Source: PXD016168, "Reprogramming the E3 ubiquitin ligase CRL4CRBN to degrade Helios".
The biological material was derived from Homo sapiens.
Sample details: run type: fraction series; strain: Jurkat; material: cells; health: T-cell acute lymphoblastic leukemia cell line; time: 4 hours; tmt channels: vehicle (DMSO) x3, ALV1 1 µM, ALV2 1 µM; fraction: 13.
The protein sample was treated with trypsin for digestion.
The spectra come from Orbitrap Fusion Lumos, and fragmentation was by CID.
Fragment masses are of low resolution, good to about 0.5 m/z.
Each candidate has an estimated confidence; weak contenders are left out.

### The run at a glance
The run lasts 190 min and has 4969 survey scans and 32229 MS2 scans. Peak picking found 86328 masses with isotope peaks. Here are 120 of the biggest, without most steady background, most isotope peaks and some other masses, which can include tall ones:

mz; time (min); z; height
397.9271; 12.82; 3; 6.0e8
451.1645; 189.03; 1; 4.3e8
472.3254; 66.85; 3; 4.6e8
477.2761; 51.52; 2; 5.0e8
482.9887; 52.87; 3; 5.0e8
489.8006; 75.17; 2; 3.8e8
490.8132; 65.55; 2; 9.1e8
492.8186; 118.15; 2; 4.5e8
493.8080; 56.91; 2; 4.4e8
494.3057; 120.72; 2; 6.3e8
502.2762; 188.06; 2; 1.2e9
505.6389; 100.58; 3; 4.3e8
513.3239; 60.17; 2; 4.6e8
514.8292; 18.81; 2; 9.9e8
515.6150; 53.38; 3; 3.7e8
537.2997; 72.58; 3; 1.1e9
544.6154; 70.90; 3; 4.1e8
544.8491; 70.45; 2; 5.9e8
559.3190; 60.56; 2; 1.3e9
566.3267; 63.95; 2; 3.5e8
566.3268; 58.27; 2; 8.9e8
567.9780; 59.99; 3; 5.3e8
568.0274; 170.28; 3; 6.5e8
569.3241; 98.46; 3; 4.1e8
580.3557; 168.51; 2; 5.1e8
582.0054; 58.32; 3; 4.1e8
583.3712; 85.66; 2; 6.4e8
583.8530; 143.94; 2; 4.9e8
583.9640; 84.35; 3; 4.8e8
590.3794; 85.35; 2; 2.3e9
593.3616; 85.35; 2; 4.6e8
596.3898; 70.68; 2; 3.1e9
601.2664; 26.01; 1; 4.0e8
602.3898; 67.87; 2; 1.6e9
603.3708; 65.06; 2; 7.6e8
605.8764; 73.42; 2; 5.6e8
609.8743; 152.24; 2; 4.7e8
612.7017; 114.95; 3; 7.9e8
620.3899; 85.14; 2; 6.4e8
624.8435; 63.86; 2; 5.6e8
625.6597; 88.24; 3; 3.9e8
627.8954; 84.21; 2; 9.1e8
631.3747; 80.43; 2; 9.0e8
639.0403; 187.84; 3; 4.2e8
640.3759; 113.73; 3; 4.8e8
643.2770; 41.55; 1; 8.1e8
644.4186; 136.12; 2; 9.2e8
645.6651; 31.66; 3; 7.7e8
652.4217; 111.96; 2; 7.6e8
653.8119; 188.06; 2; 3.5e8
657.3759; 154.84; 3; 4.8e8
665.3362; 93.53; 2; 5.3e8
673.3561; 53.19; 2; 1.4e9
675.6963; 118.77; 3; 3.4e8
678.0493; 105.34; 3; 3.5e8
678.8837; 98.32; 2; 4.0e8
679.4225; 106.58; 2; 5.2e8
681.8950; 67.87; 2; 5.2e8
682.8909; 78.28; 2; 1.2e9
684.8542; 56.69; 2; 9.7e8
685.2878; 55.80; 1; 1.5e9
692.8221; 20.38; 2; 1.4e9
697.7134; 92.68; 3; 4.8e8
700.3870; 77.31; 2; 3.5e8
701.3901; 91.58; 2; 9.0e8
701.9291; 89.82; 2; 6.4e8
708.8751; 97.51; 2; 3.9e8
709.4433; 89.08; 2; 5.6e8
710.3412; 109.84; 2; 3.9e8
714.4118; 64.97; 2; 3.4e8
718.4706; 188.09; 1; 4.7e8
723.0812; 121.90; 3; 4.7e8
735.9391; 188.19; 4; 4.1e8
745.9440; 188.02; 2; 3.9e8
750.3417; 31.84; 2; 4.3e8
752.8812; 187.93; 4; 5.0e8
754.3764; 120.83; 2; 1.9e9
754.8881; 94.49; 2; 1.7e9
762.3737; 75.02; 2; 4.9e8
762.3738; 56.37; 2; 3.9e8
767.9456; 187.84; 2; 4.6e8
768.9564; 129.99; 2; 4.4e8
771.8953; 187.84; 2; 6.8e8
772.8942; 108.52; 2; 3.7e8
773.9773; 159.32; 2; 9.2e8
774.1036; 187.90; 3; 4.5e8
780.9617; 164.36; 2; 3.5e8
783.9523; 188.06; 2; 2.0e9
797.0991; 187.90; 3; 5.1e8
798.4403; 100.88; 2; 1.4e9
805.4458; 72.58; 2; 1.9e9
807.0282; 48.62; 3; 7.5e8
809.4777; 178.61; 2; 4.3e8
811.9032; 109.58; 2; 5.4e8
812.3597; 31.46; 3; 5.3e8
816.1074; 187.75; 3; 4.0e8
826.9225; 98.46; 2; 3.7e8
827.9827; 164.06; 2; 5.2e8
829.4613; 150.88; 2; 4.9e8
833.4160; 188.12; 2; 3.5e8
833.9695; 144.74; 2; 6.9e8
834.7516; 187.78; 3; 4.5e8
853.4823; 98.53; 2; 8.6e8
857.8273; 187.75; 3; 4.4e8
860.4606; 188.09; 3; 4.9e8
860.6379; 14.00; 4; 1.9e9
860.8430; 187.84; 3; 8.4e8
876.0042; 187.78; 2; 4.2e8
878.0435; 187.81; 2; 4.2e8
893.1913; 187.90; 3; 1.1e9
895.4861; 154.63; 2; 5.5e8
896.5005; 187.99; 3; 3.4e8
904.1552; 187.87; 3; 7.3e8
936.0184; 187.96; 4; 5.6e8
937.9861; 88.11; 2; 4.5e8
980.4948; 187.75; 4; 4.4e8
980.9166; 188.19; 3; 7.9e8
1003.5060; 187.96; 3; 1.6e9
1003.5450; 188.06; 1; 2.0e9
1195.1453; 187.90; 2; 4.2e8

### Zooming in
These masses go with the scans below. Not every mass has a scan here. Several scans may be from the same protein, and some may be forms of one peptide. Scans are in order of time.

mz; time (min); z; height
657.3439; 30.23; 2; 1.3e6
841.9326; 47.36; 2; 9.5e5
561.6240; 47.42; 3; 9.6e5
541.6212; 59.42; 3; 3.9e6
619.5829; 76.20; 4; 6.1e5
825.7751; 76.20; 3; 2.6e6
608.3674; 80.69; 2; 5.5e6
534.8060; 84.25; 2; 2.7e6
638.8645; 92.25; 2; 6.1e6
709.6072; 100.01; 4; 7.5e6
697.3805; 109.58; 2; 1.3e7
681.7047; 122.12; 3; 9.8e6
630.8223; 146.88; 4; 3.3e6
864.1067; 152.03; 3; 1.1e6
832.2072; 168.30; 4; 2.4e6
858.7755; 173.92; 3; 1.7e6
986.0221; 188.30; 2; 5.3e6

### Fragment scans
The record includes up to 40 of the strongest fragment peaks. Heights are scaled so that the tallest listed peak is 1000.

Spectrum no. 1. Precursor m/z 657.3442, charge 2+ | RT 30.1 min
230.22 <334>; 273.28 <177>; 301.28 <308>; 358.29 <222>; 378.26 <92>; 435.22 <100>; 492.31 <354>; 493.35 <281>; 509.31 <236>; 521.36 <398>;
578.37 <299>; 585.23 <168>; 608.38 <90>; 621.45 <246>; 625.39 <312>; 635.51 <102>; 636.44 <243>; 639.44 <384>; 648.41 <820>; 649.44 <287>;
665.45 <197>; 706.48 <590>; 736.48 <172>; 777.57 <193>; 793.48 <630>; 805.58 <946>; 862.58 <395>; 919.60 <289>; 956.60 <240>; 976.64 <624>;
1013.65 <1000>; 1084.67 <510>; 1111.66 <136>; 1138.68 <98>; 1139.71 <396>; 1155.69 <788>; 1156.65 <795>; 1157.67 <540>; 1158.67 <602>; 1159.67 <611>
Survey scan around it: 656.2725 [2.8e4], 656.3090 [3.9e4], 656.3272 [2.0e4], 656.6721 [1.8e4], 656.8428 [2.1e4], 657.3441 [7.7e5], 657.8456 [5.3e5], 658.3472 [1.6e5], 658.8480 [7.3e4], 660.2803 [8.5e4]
Peak identities:
a1	273.28
b1	301.28
b2	358.29
y3-NH3	378.26
y4-NH3	435.22
y5-NH3	492.31
y5	509.31
b3	521.36
b4	578.37
y6	608.38
a5	621.45
precursor-H2O^2	648.41
b5	649.44
y7	665.45
b6	706.48
y8	736.48
a7	777.57
y9	793.48
b7	805.58
b8	862.58
b9	919.60
y10	956.60
b10	976.64
y11	1013.65
a11	1111.66
b11	1139.71
Proposed sequence: [+229.1629]-AGYGAGVGGGYR, probability 0.99
From: ATP-dependent RNA helicase A (DHX9, Q08211)

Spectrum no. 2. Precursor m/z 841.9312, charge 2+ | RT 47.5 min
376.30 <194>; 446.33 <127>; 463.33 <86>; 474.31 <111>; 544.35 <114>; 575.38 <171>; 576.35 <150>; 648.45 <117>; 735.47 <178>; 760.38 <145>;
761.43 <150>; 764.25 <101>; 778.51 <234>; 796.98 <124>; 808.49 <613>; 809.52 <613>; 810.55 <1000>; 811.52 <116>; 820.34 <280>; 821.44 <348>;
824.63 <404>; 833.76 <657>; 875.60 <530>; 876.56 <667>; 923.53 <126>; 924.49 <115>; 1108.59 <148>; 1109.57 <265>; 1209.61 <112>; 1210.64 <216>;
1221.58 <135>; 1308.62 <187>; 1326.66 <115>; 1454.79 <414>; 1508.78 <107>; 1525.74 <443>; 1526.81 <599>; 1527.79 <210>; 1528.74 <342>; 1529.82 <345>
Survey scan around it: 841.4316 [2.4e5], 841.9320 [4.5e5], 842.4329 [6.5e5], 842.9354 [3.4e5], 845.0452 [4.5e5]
Peak identities:
y1	376.30
a2 or y2-NH3	446.33
y2	463.33
b2	474.31
b3	575.38
y4	648.45
b5	760.38
y5	808.49
b6	875.60
y6	923.53
y8	1108.59
y9	1209.61
Proposed sequence: [+229.1629]-PFTGQDC[+57.0215]ANSK[+229.1629], probability 0.99
From: Transcription factor Gibbin (AHDC1, Q5TGY3)

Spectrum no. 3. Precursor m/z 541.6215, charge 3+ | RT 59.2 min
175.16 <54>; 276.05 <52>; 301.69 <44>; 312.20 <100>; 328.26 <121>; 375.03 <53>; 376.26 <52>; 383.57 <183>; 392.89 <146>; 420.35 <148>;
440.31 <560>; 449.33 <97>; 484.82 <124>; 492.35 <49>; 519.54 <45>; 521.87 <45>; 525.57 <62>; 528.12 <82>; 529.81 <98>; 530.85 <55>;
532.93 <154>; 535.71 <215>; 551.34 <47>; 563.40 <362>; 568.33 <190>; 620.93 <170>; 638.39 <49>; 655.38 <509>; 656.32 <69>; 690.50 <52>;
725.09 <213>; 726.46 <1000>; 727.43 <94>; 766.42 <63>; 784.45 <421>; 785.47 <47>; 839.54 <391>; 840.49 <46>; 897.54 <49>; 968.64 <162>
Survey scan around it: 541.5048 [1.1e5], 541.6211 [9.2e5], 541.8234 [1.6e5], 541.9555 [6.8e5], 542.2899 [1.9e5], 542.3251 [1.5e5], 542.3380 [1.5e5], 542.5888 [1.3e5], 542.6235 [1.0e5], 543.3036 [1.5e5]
Peak identities:
y1	175.16
y2	312.20
y6^2	328.26
y7^2	392.89
b5^2	420.35
y4	440.31
y8^2	449.33
b6^2	484.82
b2	492.35
b7-H2O^2	519.54
y9-H2O^2	521.87
b7^2	528.12
precursor-H2O^3	535.71
y5-NH3	551.34
b3	563.40
y5	568.33
b9^2	620.93
y6-NH3	638.39
y6	655.38
b11^2	725.09
b4	726.46
b4 13C	727.43
y7-H2O	766.42
y7	784.45
y7 13C	785.47
b5	839.54
b5 13C	840.49
y8	897.54
b6	968.64
Proposed sequence: [+229.1629]-YVAYIESQGAHR, probability 0.99
From: Lysine-specific demethylase 4B (KDM4B, O94953)

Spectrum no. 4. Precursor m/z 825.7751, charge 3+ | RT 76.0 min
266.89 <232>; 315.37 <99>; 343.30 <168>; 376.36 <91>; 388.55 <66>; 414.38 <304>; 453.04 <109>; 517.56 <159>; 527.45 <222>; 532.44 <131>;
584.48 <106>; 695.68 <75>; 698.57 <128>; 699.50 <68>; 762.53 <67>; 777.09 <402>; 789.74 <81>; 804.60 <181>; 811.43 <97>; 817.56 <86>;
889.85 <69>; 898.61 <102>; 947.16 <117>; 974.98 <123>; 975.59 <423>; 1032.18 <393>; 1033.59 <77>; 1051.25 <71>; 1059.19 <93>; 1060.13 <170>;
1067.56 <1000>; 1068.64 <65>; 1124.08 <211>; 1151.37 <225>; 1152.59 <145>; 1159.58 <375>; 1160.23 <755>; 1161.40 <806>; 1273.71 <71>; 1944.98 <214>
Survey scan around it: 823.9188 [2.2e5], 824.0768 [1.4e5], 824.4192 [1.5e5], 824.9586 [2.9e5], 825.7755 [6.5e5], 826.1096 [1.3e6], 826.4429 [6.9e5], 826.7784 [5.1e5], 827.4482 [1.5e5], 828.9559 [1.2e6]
Peak identities:
y2^2	266.89
a1	315.37
b1	343.30
y1	376.36
y4^2	388.55
b2	414.38
y5^2	453.04
y6^2	517.56
b3	527.45
y2	532.44
b4	584.48
y9^2	695.68
b5	698.57
b5 13C	699.50
y11^2	789.74
y13^2	889.85
b7	898.61
y15^2	974.98
y6	1033.59
y8-NH3	1273.71
Proposed sequence: [+229.1629]-IALGNEASTVQEEEQDRK[+229.1629], probability 0.99
From: Serine/threonine-protein kinase Nek3 (NEK3, P51956)

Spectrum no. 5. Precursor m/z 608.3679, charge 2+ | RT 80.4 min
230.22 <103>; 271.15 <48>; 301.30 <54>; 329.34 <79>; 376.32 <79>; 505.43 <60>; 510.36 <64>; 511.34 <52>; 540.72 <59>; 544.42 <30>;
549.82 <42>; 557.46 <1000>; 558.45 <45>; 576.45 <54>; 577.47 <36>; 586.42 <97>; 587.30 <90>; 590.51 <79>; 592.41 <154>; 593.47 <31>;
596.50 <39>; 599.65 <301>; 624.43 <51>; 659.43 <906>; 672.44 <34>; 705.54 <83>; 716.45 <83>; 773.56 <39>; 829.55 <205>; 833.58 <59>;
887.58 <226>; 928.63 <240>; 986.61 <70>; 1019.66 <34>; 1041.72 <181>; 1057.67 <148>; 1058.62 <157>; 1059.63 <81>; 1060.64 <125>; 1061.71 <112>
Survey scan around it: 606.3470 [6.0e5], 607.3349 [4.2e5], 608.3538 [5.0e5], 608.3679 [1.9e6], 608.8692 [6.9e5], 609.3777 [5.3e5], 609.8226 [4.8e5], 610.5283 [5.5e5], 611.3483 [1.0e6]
Peak identities:
a1	301.30
b1	329.34
b3	544.42
y5	557.46
y5 13C	558.45
precursor-H2O^2	599.65
b4	659.43
y6	672.44
b5	716.45
y7	773.56
b6	829.55
y8	887.58
b7	928.63
b8	1041.72
Proposed sequence: [+229.1629]-VNTDGLVLR, probability 0.99
From: Protein virilizer homolog (VIRMA, Q69YN4)

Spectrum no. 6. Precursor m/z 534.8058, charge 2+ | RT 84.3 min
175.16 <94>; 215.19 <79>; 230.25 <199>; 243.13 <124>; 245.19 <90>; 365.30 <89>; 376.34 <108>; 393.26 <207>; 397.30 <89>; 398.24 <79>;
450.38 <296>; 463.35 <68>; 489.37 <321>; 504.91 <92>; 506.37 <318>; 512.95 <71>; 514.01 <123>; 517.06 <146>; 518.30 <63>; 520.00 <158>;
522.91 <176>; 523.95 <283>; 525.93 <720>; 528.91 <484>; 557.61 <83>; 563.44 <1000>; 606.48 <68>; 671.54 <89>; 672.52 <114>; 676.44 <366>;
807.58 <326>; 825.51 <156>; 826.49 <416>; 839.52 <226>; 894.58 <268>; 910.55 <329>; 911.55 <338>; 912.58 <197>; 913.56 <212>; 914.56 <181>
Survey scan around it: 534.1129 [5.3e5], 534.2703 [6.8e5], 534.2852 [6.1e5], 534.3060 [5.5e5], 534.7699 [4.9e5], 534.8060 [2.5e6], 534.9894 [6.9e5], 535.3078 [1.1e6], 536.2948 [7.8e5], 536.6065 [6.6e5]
Peak identities:
y1	175.16
y2-NH3	245.19
a1	365.30
b1	393.26
b2	450.38
y4-NH3	489.37
y4	506.37
precursor-H2O^2	525.93
b3	563.44
y6	676.44
b5	807.58
b6	894.58
Proposed sequence: [+229.1629]-YGIPFSR, probability 0.95
From: Lysine-specific demethylase 4B (KDM4B, O94953)

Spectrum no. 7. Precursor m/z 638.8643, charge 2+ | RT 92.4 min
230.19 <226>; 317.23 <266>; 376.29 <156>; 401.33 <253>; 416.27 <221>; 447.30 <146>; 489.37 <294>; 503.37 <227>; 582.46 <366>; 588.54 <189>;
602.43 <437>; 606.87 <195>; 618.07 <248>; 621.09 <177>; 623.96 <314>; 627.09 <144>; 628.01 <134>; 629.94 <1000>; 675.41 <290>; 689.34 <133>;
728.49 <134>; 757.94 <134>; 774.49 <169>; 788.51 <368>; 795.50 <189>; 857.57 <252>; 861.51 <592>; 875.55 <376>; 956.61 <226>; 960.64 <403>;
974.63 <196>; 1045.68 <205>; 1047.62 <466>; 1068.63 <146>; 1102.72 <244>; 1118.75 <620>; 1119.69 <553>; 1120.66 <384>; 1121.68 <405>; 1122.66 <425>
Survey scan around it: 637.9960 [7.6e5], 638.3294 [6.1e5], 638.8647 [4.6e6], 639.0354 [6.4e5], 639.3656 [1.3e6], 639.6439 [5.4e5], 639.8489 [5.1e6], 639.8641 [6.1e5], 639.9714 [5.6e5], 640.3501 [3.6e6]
Peak identities:
b1	317.23
b2	416.27
y5	489.37
b3	503.37
b4	602.43
precursor-H2O^2	629.94
y6	675.41
y7	774.49
b5	788.51
b6-H2O	857.57
y8	861.51
b6	875.55
b7-H2O	956.61
y9	960.64
b7	974.63
b8	1045.68
b9	1102.72
Proposed sequence: [+229.1629]-SVSVWSVAGR, probability 0.99
From: Queuine tRNA-ribosyltransferase accessory subunit 2 (QTRT2, Q9H974)

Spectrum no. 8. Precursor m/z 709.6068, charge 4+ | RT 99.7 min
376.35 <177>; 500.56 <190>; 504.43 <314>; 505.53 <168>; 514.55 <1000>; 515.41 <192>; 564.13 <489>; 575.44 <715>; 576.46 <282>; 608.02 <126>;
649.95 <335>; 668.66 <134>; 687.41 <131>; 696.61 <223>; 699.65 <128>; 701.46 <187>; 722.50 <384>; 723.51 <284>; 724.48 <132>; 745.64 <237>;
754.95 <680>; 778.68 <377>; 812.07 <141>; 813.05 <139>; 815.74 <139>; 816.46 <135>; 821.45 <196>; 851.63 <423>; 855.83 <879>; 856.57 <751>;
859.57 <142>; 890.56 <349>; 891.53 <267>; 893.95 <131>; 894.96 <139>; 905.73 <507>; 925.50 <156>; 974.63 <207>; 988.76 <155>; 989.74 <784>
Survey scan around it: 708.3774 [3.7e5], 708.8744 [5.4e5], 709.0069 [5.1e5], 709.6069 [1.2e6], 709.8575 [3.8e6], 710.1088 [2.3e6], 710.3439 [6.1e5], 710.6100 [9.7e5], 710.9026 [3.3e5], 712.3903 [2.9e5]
Peak identities:
y1	376.35
y2	504.43
b7^2	514.55
b8^2	564.13
y3	575.44
y3 13C	576.46
b10^2	687.41
y4	722.50
y11^2	812.07
b12^2	815.74
y12^2	855.83
y5	859.57
b6	890.56
Proposed sequence: [+229.1629]-AAFNQEHVSC[+57.0215]QQAFEHFAQK[+229.1629], probability 0.99
From: Lysine-specific demethylase 4B (KDM4B, O94953)

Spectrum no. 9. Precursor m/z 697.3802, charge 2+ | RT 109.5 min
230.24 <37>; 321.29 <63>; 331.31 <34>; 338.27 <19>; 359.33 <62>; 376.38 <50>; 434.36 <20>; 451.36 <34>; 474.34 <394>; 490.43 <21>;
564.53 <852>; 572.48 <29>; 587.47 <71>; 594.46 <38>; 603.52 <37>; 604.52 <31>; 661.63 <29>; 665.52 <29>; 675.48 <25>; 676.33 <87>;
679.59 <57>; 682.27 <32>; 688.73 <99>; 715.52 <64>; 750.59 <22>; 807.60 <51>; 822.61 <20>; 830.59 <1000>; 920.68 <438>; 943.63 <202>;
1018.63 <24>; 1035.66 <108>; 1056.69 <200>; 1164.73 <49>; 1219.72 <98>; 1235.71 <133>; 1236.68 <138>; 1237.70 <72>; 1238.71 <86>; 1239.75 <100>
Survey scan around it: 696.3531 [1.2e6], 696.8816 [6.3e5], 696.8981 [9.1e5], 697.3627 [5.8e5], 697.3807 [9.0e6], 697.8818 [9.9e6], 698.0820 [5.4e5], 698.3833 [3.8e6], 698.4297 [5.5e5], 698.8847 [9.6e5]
Peak identities:
y2-NH3	321.29
a1	331.31
y2	338.27
b1	359.33
y3-NH3	434.36
y3	451.36
b2	474.34
y4	564.53
b3	587.47
y5-H2O	661.63
y5	679.59
precursor-H2O^2	688.73
b4	715.52
y6	807.60
b5	830.59
y7	920.68
b6	943.63
y8-NH3	1018.63
y8	1035.66
b7	1056.69
b8	1219.72
Proposed sequence: [+229.1629]-EDIQDIIYR, probability 0.99
From: PMS1 protein homolog 1 (PMS1, P54277)

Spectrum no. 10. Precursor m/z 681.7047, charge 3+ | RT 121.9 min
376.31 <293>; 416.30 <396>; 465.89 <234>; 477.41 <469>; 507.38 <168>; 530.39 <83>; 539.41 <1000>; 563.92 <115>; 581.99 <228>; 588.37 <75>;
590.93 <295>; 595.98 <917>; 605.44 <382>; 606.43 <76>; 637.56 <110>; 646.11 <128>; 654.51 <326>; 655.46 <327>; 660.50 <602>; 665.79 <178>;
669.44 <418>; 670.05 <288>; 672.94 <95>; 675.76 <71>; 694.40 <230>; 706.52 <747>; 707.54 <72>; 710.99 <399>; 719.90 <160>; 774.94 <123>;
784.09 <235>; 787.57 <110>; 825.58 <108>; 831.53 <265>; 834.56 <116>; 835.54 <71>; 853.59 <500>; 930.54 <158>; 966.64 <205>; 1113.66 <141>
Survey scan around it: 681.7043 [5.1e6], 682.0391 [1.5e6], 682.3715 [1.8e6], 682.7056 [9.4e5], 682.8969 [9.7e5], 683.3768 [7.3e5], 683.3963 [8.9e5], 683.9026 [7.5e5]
Peak identities:
y1	376.31
b5^2	416.30
b6^2	465.89
y2	477.41
b7-H2O^2	530.39
b7^2	539.41
y3-NH3	588.37
b8^2	595.98
y3	605.44
y3 13C	606.43
b9-H2O^2	660.50
b9^2	669.44
b4	694.40
y4	706.52
y4 13C	707.54
b10-H2O^2	710.99
b10^2	719.90
b11^2	784.09
b12-H2O^2	825.58
b5	831.53
b12^2	834.56
y5	853.59
b6	930.54
y6	966.64
y7	1113.66
Proposed sequence: [+229.1629]-TFTDHVM[+15.9949]LFTQTK[+229.1629], probability 0.99
From: Probable ATP-dependent RNA helicase DDX27 (DDX27, Q96GQ7)

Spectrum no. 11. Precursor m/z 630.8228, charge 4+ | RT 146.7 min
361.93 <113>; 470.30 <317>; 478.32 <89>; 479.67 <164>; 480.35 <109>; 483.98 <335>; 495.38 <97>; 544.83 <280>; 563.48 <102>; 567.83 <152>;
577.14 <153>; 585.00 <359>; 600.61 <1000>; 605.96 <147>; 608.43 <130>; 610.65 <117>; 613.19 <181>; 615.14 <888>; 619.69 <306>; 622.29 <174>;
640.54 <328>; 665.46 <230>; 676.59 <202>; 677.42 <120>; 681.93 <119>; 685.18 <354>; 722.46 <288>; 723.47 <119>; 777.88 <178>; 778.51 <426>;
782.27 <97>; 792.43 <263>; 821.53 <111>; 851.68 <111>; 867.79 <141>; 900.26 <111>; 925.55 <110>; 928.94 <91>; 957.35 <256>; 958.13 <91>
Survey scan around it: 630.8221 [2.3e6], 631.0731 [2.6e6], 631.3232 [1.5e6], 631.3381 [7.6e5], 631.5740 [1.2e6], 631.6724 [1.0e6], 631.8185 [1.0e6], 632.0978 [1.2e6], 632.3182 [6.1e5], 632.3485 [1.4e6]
Peak identities:
b5^2	361.93
y4	478.32
b7^2	483.98
b2	495.38
b8^2	577.14
y10^2	585.00
y15^3	600.61
b14^3	605.96
b3	608.43
y16^3	619.69
b4	665.46
b16^3	681.93
y12^2	685.18
b5	722.46
b5 13C	723.47
y13^2	777.88
b12^2	782.27
y7	821.53
y14^2	851.68
y15^2	900.26
y16^2	928.94
y17^2	957.35
Proposed sequence: [+229.1629]-HQLGGPM[+15.9949]WAEPIHDLDFVGR, probability 0.99
From: tRNA (guanine(26)-N(2))-dimethyltransferase (TRMT1, Q9NXH9)

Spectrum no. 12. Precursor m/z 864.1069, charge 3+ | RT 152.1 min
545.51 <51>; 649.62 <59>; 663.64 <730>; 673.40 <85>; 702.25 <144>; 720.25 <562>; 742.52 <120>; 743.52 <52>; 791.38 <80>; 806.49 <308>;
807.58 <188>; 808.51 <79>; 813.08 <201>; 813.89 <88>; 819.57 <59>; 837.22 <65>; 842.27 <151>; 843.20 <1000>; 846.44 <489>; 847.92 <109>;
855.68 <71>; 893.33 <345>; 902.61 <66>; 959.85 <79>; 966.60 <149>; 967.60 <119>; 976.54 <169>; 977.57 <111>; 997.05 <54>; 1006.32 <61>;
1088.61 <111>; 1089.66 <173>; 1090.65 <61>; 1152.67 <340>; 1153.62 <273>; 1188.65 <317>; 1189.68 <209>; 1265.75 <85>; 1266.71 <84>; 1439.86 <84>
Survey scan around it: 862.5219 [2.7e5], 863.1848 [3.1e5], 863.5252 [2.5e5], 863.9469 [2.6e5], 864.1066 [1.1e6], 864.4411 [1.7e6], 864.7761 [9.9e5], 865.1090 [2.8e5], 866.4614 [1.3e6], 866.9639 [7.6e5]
Peak identities:
b9^2	545.51
b11^2	663.64
b5	673.40
y9^2	702.25
b12^2	720.25
y10-H2O^2	742.52
y5	806.49
y5 13C	807.58
b13^2	813.08
b14^2	893.33
y14^2	959.85
y6	966.60
b8	976.54
b8 13C	977.57
b16-H2O^2	997.05
b16^2	1006.32
b9	1089.66
b9 13C	1090.65
y7	1152.67
y7 13C	1153.62
b10	1188.65
b10 13C	1189.68
y8	1265.75
y8 13C	1266.71
Proposed sequence: [+229.1629]-AIGSDTSDIVHIWC[+57.0215]PEGM[+15.9949]K[+229.1629], probability 0.99
From: Centromere protein U (CENPU, Q71F23)

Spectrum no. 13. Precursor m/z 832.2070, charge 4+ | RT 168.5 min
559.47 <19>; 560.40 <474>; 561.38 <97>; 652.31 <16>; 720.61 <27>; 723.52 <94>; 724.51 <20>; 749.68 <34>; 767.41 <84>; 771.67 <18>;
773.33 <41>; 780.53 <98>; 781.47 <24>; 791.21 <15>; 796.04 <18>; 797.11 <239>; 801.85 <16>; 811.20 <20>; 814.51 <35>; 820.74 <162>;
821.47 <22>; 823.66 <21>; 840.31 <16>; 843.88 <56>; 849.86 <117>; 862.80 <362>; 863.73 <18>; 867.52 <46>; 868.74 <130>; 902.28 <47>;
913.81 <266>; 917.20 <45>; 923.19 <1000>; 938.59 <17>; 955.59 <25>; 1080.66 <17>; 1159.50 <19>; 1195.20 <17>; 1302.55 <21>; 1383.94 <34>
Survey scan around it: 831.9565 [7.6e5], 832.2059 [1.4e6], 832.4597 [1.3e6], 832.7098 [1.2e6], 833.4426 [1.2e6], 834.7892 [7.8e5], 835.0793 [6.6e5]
Peak identities:
y3	560.40
y3 13C	561.38
b16^3	720.61
y4	723.52
y4 13C	724.51
b18-H2O^3	767.41
y5	780.53
y5 13C	781.47
b19^3	797.11
b20^3	820.74
b21^3	849.86
y6	867.52
b22^3	868.74
b12^2	902.28
y25^3	913.81
b23^3	923.19
b22^2	1302.55
b23^2	1383.94
Proposed sequence: [+229.1629]-K[+229.1629]VDLFEASHLGFPTSASAAASGYPSK[+229.1629], probability 0.90
From: Transcription factor Gibbin (AHDC1, Q5TGY3)

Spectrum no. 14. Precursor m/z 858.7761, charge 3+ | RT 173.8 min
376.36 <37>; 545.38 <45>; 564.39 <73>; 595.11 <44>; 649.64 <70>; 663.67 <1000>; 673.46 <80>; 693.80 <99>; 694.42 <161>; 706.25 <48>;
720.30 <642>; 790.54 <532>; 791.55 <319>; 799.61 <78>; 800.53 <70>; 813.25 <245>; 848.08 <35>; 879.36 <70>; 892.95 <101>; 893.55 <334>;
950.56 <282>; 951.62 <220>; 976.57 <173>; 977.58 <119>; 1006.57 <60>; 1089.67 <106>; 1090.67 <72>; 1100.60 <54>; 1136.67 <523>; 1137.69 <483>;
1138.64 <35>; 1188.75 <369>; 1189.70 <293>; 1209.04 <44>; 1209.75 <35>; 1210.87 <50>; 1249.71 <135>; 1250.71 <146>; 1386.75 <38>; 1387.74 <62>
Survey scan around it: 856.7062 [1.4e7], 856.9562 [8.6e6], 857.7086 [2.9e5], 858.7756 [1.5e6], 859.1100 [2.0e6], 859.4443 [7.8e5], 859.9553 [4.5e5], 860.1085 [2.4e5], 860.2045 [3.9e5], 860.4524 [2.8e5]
Against scan 12, the neutral mass is about 15.99 Da lighter. The peaks in common include scan 12's b8, b9, b9^2, b10, b11^2, b12^2, b13^2 and b14^2. Shifted by that mass, divided by the ion's charge: that scan's y5 to 790.54, y6 to 950.56, y7 to 1136.67, y8 to 1249.71, y9^2 to 693.80.
Peak identities:
y1	376.36
b9^2	545.38
y3	564.39
b11^2	663.67
b5	673.46
y9^2	693.80
b12^2	720.30
y5	790.54
y5 13C	791.55
b13^2	813.25
b14^2	892.95
y6	950.56
b8	976.57
b8 13C	977.58
b9	1089.67
b9 13C	1090.67
y7	1136.67
b10	1188.75
b10 13C	1189.70
y8	1249.71
y9	1386.75
Proposed sequence: [+229.1629]-AIGSDTSDIVHIWC[+57.0215]PEGMK[+229.1629], probability 0.99
From: Centromere protein U (CENPU, Q71F23)

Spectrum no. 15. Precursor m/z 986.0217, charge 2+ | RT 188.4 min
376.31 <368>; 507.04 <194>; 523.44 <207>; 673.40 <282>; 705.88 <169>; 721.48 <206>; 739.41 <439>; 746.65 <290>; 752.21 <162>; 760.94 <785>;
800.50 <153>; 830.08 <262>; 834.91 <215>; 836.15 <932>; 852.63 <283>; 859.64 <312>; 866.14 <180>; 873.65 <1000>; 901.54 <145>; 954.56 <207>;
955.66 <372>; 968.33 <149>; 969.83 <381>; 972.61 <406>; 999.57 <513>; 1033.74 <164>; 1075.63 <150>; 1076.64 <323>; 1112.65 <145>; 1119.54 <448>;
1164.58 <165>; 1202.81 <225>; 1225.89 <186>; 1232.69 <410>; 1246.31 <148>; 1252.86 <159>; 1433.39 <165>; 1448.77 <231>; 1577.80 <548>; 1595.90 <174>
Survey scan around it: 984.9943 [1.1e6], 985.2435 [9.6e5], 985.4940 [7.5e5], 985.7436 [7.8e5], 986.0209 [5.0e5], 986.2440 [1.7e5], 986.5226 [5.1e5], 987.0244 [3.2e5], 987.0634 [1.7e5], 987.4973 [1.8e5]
Peak identities:
y1	376.31
y2	523.44
y4-H2O	721.48
y4	739.41
y5	852.63
b8	859.64
b9-H2O	954.56
b9	972.61
y6	999.57
y7	1112.65
b10	1119.54
y8	1225.89
b11	1232.69
b13	1448.77
b14-H2O	1577.80
b14	1595.90
Proposed sequence: [+42.0106]-AVDSAMELLFLDTFK[+229.1629], probability 0.99
From: Protein virilizer homolog (VIRMA, Q69YN4)

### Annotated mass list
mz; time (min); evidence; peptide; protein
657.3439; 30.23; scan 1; [+229.1629]-AGYGAGVGGGYR; DHX9
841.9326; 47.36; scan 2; [+229.1629]-PFTGQDC[+57.0215]ANSK[+229.1629]; AHDC1
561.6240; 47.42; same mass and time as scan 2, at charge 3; [+229.1629]-PFTGQDC[+57.0215]ANSK[+229.1629]; AHDC1
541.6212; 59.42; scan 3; [+229.1629]-YVAYIESQGAHR; KDM4B
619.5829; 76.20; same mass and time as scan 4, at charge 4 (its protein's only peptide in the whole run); [+229.1629]-IALGNEASTVQEEEQDRK[+229.1629]; NEK3 (rests on one peptide)
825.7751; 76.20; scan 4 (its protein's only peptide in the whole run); [+229.1629]-IALGNEASTVQEEEQDRK[+229.1629]; NEK3 (rests on one peptide)
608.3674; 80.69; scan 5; [+229.1629]-VNTDGLVLR; VIRMA
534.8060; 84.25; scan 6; [+229.1629]-YGIPFSR; KDM4B
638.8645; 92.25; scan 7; [+229.1629]-SVSVWSVAGR; QTRT2
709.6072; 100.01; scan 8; [+229.1629]-AAFNQEHVSC[+57.0215]QQAFEHFAQK[+229.1629]; KDM4B
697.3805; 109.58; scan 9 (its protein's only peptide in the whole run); [+229.1629]-EDIQDIIYR; PMS1 (rests on one peptide)
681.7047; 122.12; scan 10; [+229.1629]-TFTDHVM[+15.9949]LFTQTK[+229.1629]; DDX27
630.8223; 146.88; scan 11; [+229.1629]-HQLGGPM[+15.9949]WAEPIHDLDFVGR; TRMT1
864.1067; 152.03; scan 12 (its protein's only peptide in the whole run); [+229.1629]-AIGSDTSDIVHIWC[+57.0215]PEGM[+15.9949]K[+229.1629]; CENPU (rests on one peptide)
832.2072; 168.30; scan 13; [+229.1629]-K[+229.1629]VDLFEASHLGFPTSASAAASGYPSK[+229.1629]; AHDC1
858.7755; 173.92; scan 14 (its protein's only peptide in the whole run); [+229.1629]-AIGSDTSDIVHIWC[+57.0215]PEGMK[+229.1629]; CENPU (rests on one peptide)
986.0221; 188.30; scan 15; [+42.0106]-AVDSAMELLFLDTFK[+229.1629]; VIRMA

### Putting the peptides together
- Scans 2 and 13: 2 peptides of Transcription factor Gibbin (AHDC1, Q5TGY3). These scans cover residues 986-996 and 1238-1263 of its 1603 residues.
- Scans 3, 6 and 8: 3 peptides of Lysine-specific demethylase 4B (KDM4B, O94953). These scans cover residues 31-42, 254-260 and 538-557 of its 1096 residues.
- Scans 5 and 15: 2 peptides of Protein virilizer homolog (VIRMA, Q69YN4). These scans cover residues 2-16 and 106-114 of its 1812 residues.